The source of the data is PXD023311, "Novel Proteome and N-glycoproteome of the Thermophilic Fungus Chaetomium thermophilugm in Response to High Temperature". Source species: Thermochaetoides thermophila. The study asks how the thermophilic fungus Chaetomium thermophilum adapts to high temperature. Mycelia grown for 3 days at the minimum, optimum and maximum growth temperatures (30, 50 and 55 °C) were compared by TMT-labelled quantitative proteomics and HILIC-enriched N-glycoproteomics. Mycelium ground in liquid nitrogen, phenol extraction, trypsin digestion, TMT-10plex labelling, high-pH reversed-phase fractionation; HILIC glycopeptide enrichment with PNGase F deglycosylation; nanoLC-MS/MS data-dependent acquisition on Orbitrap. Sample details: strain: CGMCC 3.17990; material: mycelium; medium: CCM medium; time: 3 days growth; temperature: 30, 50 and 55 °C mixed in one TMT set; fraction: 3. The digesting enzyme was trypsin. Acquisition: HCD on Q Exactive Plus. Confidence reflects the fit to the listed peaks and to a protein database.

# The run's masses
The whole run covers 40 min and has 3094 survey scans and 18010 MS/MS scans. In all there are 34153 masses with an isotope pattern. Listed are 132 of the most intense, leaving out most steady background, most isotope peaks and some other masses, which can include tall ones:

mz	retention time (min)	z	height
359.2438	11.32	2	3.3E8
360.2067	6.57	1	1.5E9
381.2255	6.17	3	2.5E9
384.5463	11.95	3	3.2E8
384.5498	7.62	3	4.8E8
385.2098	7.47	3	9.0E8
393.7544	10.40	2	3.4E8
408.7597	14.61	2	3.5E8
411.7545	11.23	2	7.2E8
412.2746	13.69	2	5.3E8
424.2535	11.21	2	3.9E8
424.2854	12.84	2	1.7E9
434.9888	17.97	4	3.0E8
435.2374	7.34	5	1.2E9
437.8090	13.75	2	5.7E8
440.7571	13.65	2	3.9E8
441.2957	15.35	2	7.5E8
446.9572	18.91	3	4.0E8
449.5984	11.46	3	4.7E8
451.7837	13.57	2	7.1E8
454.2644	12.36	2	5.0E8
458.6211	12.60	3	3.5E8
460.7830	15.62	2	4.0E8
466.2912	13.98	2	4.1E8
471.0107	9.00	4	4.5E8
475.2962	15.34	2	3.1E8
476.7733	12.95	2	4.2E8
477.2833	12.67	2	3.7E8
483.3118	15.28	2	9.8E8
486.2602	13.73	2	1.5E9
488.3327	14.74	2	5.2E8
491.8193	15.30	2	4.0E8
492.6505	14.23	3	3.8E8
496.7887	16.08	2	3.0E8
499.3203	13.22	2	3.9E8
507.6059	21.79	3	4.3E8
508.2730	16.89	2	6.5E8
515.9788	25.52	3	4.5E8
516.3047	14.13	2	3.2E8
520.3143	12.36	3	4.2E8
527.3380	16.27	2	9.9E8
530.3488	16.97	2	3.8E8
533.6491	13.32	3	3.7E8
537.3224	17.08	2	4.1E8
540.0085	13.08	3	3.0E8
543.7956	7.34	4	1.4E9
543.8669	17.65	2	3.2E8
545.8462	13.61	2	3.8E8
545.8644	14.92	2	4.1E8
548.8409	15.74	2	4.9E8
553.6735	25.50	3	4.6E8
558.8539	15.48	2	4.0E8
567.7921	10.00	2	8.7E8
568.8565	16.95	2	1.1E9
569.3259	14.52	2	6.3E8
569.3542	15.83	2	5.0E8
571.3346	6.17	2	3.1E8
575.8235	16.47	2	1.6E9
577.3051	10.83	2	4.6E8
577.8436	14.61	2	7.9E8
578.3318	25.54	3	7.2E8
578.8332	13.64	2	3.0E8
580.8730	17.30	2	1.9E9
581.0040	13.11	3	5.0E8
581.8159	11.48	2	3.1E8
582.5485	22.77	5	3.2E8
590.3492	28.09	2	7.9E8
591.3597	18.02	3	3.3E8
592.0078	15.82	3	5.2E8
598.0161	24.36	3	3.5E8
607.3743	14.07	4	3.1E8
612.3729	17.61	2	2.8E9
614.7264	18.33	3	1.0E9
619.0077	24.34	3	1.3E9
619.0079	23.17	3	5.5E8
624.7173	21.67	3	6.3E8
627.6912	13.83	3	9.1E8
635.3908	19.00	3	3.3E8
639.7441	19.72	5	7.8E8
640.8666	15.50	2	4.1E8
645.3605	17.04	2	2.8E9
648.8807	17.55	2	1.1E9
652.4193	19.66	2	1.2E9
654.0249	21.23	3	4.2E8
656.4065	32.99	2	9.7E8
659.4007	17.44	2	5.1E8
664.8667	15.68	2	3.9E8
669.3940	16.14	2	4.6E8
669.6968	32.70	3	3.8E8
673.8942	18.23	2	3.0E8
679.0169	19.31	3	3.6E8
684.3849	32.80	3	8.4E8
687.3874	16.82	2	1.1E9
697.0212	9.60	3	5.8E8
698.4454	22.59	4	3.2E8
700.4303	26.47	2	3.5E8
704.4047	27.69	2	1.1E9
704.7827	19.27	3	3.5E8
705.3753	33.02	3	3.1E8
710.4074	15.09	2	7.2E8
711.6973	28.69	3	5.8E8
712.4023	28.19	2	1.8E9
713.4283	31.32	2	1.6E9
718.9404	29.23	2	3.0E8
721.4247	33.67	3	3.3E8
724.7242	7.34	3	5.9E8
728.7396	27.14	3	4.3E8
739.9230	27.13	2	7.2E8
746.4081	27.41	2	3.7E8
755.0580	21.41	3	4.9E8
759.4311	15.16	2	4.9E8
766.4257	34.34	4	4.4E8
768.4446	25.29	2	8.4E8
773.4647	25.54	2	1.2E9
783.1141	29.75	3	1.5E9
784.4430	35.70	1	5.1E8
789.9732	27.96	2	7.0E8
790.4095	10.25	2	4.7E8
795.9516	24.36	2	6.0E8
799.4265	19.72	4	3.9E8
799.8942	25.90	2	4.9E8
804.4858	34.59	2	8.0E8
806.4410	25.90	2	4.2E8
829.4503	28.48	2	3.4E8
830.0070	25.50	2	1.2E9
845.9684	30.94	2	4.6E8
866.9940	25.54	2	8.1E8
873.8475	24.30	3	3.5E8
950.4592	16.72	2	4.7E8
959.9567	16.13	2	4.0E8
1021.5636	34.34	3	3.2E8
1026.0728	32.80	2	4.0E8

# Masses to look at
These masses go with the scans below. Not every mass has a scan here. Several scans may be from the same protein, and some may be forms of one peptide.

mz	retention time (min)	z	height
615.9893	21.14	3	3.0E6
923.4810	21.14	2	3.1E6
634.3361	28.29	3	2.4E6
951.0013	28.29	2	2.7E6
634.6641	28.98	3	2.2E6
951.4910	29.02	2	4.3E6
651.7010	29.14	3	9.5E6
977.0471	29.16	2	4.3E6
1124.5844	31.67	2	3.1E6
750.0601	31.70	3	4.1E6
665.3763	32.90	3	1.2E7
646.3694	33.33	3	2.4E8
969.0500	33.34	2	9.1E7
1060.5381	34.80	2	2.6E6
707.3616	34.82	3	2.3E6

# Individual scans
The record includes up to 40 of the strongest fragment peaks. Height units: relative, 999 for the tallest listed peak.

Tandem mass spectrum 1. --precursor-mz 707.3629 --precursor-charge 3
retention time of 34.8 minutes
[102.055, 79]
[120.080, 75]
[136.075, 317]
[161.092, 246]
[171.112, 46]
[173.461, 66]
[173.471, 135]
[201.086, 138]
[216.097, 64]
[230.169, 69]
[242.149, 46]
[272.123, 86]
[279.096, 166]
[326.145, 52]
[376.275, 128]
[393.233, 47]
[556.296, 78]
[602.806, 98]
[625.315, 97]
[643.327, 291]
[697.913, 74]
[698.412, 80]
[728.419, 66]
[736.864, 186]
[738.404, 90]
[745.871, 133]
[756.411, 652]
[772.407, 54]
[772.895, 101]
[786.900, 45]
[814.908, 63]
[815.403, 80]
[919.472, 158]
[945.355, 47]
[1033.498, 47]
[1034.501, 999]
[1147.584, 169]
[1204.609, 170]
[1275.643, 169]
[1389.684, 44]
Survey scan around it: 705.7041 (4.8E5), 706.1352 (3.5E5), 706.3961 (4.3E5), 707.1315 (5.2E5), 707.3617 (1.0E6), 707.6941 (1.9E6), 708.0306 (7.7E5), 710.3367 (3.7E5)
ID: [TMT6plex]-YYSIYDLGANTVGLAEAA
Estimated probability: 99%
Fragment ions: y2 (161.092), b1 (393.233), b2 (556.296), b3 (643.327), b4 (756.411), b5 (919.472), b6 (1034.501), b7 (1147.584), b8 (1204.609), b9 (1275.643), b10 (1389.684), y3-H2O (272.123), b3-H2O (625.315), b4-H2O (738.404), a4 (728.419), internal-LG (171.112), internal-AE (201.086), internal-NT (216.097), internal-LGA (242.149), internal-YD (279.096), imm(E) (102.055), imm(Y) (136.075), cleaved tag (230.169)

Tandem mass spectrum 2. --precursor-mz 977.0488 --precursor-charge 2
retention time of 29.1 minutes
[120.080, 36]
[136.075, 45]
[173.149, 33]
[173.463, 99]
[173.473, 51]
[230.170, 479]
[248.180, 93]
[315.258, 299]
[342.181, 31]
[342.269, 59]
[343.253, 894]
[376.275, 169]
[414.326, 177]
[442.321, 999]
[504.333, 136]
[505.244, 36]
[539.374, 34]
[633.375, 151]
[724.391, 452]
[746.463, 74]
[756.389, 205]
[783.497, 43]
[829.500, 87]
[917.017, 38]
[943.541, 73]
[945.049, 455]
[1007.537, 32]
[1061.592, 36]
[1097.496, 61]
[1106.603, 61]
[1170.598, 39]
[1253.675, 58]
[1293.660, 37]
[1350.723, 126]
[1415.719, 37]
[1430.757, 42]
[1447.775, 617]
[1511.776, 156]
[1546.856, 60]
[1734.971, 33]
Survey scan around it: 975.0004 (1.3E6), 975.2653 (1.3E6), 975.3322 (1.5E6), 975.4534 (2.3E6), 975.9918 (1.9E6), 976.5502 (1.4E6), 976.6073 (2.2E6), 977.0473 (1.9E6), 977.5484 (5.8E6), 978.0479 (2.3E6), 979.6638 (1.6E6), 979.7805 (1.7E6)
ID: [TMT6plex]-IVPPFYNM[Oxidation]IEQK[TMT6plex]
Estimated probability: 99%
Fragment ions: y1 (376.275), y2 (504.333), y3 (633.375), y4 (746.463), y6 (1007.537), y7 (1170.598), y10 (1511.776), y10^2+ (756.389), b1 (343.253), b2 (442.321), b3 (539.374), b5 (783.497), y5-CH4SO (829.500), y6-CH4SO (943.541), y7-CH4SO (1106.603), y8-CH4SO (1253.675), y9-CH4SO (1350.723), y10-CH4SO (1447.775), y10-CH4SO^2+ (724.391), a1 (315.258), a2 (414.326), prec-CH4SO^2+ (945.049), internal-PPF (342.181), internal-PPFY (505.244), imm(F) (120.080), imm(Y) (136.075), cleaved tag (230.170)

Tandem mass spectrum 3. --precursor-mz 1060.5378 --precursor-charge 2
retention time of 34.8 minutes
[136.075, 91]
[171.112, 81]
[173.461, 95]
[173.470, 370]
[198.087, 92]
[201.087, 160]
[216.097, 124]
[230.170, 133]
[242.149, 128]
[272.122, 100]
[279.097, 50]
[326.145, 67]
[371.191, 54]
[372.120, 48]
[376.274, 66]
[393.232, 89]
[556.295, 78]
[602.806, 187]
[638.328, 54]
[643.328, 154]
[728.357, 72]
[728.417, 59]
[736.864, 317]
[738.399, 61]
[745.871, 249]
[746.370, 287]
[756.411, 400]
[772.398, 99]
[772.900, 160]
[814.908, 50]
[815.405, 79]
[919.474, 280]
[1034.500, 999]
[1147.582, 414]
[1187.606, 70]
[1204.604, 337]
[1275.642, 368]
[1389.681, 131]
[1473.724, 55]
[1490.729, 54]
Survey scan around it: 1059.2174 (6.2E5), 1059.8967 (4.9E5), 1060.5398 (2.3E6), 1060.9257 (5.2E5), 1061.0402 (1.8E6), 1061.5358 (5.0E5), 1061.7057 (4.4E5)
The same neutral mass as scan 1, at another charge and at about the same time. The peaks in common include scan 1's b3, b4, b5, b6, b7, b8, b9 and b10.
ID: [TMT6plex]-YYSIYDLGANTVGLAEAA
Estimated probability: 99%
Fragment ions: b1 (393.232), b2 (556.295), b3 (643.328), b4 (756.411), b5 (919.474), b6 (1034.500), b7 (1147.582), b8 (1204.604), b9 (1275.642), b10 (1389.681), b11 (1490.729), y3-H2O (272.122), b4-H2O (738.399), a4 (728.417), internal-LG (171.112), internal-NT-H2O (198.087), internal-AE (201.087), internal-NT (216.097), internal-LGA (242.149), internal-YD (279.097), internal-GLAE (371.191), imm(Y) (136.075), cleaved tag (230.170)

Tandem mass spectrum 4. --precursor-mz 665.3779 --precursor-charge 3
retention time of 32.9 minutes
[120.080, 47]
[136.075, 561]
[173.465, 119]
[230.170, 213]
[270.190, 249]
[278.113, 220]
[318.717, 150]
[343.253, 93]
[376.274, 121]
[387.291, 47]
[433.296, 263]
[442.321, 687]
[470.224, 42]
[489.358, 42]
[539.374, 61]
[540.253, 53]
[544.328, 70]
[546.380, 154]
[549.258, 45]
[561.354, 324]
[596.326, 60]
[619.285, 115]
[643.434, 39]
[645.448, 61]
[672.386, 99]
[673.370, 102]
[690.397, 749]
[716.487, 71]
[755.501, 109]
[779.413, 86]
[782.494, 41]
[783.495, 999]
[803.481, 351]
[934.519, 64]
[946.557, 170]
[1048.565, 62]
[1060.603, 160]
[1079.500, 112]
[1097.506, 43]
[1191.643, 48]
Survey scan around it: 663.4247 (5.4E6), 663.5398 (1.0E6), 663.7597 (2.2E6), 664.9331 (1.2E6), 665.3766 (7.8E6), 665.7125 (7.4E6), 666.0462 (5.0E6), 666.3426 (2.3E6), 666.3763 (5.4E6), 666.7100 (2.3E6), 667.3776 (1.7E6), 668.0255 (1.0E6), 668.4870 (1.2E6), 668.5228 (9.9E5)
ID: unknown

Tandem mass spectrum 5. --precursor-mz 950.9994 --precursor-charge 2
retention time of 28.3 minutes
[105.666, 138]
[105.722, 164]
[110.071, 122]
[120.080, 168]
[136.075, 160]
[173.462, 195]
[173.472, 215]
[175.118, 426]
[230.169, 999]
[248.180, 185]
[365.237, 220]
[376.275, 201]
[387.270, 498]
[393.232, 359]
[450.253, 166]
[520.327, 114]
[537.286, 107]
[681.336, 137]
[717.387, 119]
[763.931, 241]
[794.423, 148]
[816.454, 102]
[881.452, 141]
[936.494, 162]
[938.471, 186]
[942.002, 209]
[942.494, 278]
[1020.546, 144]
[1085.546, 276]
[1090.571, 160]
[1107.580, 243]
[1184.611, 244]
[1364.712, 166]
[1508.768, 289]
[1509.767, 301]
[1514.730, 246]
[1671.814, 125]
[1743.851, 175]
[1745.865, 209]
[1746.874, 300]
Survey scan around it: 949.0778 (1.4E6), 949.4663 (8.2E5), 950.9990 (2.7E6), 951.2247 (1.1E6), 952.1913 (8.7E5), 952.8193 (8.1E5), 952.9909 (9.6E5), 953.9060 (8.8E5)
ID: [TMT6plex]-YGSGSLSGFVSQDVLR
Estimated probability: 99%
Fragment ions: y1 (175.118), y3 (387.270), y6 (717.387), y7 (816.454), y9 (1020.546), y10 (1107.580), y13 (1364.712), y15 (1508.768), b1 (393.232), b2 (450.253), b3 (537.286), b5 (681.336), b6 (794.423), b7 (881.452), b8 (938.471), b9 (1085.546), b10 (1184.611), b13 (1514.730), a1 (365.237), prec-H2O^2+ (942.002), prec-NH3^2+ (942.494), imm(F) (120.080), imm(Y) (136.075), cleaved tag (230.169), y15 isotope (1509.767)

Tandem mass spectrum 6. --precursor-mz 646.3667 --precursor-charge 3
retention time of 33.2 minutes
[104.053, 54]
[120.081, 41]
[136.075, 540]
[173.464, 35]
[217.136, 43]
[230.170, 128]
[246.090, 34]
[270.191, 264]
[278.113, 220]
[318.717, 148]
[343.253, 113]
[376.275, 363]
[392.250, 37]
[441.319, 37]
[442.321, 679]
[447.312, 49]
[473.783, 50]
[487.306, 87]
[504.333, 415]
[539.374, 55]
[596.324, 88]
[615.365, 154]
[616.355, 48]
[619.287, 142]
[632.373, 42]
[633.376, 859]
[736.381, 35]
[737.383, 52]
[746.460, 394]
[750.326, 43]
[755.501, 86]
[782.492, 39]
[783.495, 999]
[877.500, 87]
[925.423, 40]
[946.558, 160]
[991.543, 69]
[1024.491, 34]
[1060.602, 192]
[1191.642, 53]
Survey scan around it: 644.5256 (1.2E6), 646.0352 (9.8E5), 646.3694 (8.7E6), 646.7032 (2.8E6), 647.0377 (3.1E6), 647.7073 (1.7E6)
Against scan 2, the neutral mass is about 16.00 Da lighter. Shared peaks include scan 2's b1, b2, b3, b5, y1, y2, y3 and y4. Shifted by that mass: that scan's y6 to 991.543.
ID: [TMT6plex]-IVPPFYNMIEQK[TMT6plex]
Estimated probability: 99%
Fragment ions: y1 (376.275), y2 (504.333), y3 (633.376), y4 (746.460), y5 (877.500), y6 (991.543), b1 (343.253), b2 (442.321), b3 (539.374), b5 (783.495), b6 (946.558), b7 (1060.602), b8 (1191.642), y2-NH3 (487.306), y3-H2O (615.365), y3-NH3 (616.355), a5 (755.501), internal-NM (246.090), internal-YN (278.113), internal-PPFYN (619.287), internal-PPFYNM (750.326), imm(M) (104.053), imm(F) (120.081), imm(Y) (136.075), cleaved tag (230.170)

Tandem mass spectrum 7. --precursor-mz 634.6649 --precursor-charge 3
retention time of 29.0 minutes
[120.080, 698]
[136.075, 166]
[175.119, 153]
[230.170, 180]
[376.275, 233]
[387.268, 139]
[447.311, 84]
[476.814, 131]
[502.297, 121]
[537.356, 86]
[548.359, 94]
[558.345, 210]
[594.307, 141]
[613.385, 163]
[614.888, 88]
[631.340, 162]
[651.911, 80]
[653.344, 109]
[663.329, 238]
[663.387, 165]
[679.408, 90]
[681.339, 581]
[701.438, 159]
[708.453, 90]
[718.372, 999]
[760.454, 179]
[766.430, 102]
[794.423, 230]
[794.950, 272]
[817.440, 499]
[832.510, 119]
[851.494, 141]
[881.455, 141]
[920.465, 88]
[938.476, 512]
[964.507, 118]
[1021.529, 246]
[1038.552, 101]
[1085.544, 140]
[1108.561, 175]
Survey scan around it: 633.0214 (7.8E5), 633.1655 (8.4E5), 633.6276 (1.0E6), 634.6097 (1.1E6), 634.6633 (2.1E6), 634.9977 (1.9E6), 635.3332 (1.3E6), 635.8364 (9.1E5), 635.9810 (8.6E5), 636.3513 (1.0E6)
Against scan 5, this peptide measures about 0.99 Da heavier. Recurring here: scan 5's b5, b6, b7, b8, b9, y1 and y3. Shifted by that mass: that scan's y6 to 718.372, y7 to 817.440, y9 to 1021.529, y10 to 1108.561.
ID: [TMT6plex]-YGSGSLSGFVSQ[Deamidated]DVLR
Estimated probability: 99%
Fragment ions: y1 (175.119), y3 (387.268), y4 (502.297), y5 (631.340), y6 (718.372), y7 (817.440), y8 (964.507), y9 (1021.529), y10 (1108.561), b4 (594.307), b5 (681.339), b6 (794.423), b7 (881.455), b8 (938.476), b9 (1085.544), b5-H2O (663.329), b8-H2O (920.465), a5 (653.344), a6 (766.430), imm(F) (120.080), imm(Y) (136.075), cleaved tag (230.170)

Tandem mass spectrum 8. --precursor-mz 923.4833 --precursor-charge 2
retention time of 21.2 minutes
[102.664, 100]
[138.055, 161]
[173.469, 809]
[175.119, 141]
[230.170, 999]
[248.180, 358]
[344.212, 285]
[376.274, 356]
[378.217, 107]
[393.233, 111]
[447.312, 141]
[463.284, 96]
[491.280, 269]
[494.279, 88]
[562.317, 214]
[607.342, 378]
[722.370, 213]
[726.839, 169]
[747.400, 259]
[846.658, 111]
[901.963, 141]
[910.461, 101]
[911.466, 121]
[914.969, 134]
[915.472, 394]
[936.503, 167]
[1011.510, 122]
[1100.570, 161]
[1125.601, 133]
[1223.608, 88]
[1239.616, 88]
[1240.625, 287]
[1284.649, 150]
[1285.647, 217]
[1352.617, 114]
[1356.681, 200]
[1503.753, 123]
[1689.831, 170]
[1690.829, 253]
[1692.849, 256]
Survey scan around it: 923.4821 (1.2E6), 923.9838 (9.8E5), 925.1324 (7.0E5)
ID: [TMT6plex]-NFAGQYTIDC[Carbamidomethyl]AK[TMT6plex]
Estimated probability: 99%
Fragment ions: y1 (376.274), y2 (447.312), y3 (607.342), y4 (722.370), y6 (936.503), y9 (1284.649), b1 (344.212), b2 (491.280), b3 (562.317), b5 (747.400), b6 (910.461), b7 (1011.510), b9 (1239.616), a2 (463.284), prec-NH3^2+ (914.969), cleaved tag (230.170), y9 isotope (1285.647)

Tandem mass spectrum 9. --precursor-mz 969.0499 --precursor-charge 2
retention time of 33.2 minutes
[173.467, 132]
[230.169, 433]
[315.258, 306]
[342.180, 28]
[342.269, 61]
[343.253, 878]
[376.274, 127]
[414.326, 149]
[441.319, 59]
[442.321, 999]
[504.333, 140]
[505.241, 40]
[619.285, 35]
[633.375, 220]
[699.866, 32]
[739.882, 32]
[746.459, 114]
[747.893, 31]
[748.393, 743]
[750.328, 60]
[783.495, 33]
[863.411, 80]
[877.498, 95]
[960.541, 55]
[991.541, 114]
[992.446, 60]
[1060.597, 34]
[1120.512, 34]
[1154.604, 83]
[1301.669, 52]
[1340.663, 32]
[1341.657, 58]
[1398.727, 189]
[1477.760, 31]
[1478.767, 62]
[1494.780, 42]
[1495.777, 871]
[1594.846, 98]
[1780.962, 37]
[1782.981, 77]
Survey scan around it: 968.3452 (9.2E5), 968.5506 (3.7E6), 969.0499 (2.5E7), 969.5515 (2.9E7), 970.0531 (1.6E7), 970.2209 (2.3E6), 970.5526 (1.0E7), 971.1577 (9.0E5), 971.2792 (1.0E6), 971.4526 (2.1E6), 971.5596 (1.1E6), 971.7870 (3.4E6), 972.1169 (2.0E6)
Same neutral mass as scan 6, in a different charge state and at about the same time. Shared peaks include that scan's b5, b7, y1, y2, y3, y4, y5 and y6.
ID: [TMT6plex]-IVPPFYNMIEQK[TMT6plex]
Estimated probability: 99%
Fragment ions: y1 (376.274), y2 (504.333), y3 (633.375), y4 (746.459), y5 (877.498), y6 (991.541), y7 (1154.604), y8 (1301.669), y9 (1398.727), y9^2+ (699.866), y10 (1495.777), y10^2+ (748.393), y11 (1594.846), b1 (343.253), b2 (442.321), b5 (783.495), b7 (1060.597), y10-H2O (1477.760), y10-NH3^2+ (739.882), a1 (315.258), a2 (414.326), prec-NH3^2+ (960.541), internal-PPF (342.180), internal-PPFY (505.241), internal-PPFYN (619.285), internal-PPFYNM (750.328), cleaved tag (230.169)

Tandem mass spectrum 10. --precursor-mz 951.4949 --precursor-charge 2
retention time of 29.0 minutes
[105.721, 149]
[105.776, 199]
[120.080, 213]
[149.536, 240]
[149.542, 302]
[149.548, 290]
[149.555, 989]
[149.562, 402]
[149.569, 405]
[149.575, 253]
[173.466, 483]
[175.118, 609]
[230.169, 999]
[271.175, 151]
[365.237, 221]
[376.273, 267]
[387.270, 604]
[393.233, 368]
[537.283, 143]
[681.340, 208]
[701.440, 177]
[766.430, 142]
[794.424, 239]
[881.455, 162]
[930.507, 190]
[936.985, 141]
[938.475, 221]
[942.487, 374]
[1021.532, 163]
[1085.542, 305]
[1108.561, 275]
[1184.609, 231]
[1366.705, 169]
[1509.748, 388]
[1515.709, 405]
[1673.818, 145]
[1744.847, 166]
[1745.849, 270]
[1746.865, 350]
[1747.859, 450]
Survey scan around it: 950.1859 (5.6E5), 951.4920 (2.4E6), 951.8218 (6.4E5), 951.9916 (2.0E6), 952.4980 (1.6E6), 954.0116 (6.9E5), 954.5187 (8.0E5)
Same neutral mass as scan 7, at another charge and at about the same time. Recurring here: scan 7's b6, b7, b8, b9, y1, y3, y9 and y10.
ID: [TMT6plex]-YGSGSLSGFVSQ[Deamidated]DVLR
Estimated probability: 95%
Fragment ions: y1 (175.118), y3 (387.270), y9 (1021.532), y10 (1108.561), y15 (1509.748), b1 (393.233), b3 (537.283), b5 (681.340), b6 (794.424), b7 (881.455), b8 (938.475), b9 (1085.542), b10 (1184.609), b13 (1515.709), y2-NH3 (271.175), a1 (365.237), a6 (766.430), prec-H2O^2+ (942.487), imm(F) (120.080), cleaved tag (230.169)

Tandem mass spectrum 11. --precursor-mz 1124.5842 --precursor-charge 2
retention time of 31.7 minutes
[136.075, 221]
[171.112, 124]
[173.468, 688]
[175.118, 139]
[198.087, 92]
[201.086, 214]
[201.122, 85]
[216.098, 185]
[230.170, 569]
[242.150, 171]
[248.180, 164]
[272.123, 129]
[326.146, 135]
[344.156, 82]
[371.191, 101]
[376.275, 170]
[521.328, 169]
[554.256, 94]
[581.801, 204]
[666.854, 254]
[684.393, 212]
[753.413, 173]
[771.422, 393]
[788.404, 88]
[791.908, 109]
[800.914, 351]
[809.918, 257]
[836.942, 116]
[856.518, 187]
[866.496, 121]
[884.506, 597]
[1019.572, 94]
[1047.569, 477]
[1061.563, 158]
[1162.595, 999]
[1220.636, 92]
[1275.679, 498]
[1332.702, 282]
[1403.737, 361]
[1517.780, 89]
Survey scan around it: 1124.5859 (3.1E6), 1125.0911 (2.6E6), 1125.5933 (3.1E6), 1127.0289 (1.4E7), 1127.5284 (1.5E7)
Relative to scan 1, the neutral mass is about 128.09 Da heavier. Moved by the same mass: that scan's b1 to 521.328 (b2 here), b2 to 684.393 (b3 here), b3 to 771.422 (b4 here), b4 to 884.506 (b5 here), b5 to 1047.569 (b6 here).
ID: K[TMT6plex]YYSIYDLGANTVGLAEAA
Estimated probability: 90%
Could also be: [TMT6plex]-KYYSIYDLGANTVGLAEAA, 10%
The fragments leave the site open.
Fragment ions, assuming the first: b2 (521.328), b3 (684.393), b4 (771.422), b5 (884.506), b6 (1047.569), b7 (1162.595), b8 (1275.679), b9 (1332.702), b9^2+ (666.854), b10 (1403.737), b11 (1517.780), b12^2+ (809.918), y3-H2O (272.123), b4-H2O (753.413), b5-H2O (866.496), b12-H2O^2+ (800.914), a6 (1019.572), internal-LG (171.112), internal-NT-H2O (198.087), internal-AE (201.086), internal-SI (201.122), internal-NT (216.098), internal-LGA (242.150), internal-GANT (344.156), internal-GLAE (371.191), imm(Y) (136.075), cleaved tag (230.170)

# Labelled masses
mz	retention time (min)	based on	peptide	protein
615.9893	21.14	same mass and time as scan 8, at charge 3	[TMT6plex]-NFAGQYTIDC[Carbamidomethyl]AK[TMT6plex]	Aspartic-type endopeptidase-like protein (G0S288)
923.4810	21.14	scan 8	[TMT6plex]-NFAGQYTIDC[Carbamidomethyl]AK[TMT6plex]	Aspartic-type endopeptidase-like protein (G0S288)
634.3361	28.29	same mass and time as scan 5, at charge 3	[TMT6plex]-YGSGSLSGFVSQDVLR	Aspartic-type endopeptidase-like protein (G0S288)
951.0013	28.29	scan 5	[TMT6plex]-YGSGSLSGFVSQDVLR	Aspartic-type endopeptidase-like protein (G0S288)
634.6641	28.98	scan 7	[TMT6plex]-YGSGSLSGFVSQ[Deamidated]DVLR	Aspartic-type endopeptidase-like protein (G0S288)
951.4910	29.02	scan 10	[TMT6plex]-YGSGSLSGFVSQ[Deamidated]DVLR	Aspartic-type endopeptidase-like protein (G0S288)
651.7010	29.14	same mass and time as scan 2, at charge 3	[TMT6plex]-IVPPFYNM[Oxidation]IEQK[TMT6plex]	Aspartic-type endopeptidase-like protein (G0S288)
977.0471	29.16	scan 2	[TMT6plex]-IVPPFYNM[Oxidation]IEQK[TMT6plex]	Aspartic-type endopeptidase-like protein (G0S288)
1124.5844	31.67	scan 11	K[TMT6plex]YYSIYDLGANTVGLAEAA (site uncertain)	Aspartic-type endopeptidase-like protein (G0S288)
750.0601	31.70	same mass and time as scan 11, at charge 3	K[TMT6plex]YYSIYDLGANTVGLAEAA (site uncertain)	Aspartic-type endopeptidase-like protein (G0S288)
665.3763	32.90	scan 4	unknown	-
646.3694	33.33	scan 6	[TMT6plex]-IVPPFYNMIEQK[TMT6plex]	Aspartic-type endopeptidase-like protein (G0S288)
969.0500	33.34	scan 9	[TMT6plex]-IVPPFYNMIEQK[TMT6plex]	Aspartic-type endopeptidase-like protein (G0S288)
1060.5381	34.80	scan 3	[TMT6plex]-YYSIYDLGANTVGLAEAA	Aspartic-type endopeptidase-like protein (G0S288)
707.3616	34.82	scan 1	[TMT6plex]-YYSIYDLGANTVGLAEAA	Aspartic-type endopeptidase-like protein (G0S288)

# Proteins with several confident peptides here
- Scans 1, 2, 3, 5, 6, 7, 8, 9, 10 and 11: 5 peptides of Aspartic-type endopeptidase-like protein (CTHT_0016370, G0S288, Chaetomium thermophilum). These scans cover residues 147-162, 205-216, 310-321 and 378-396 of its 396 residues.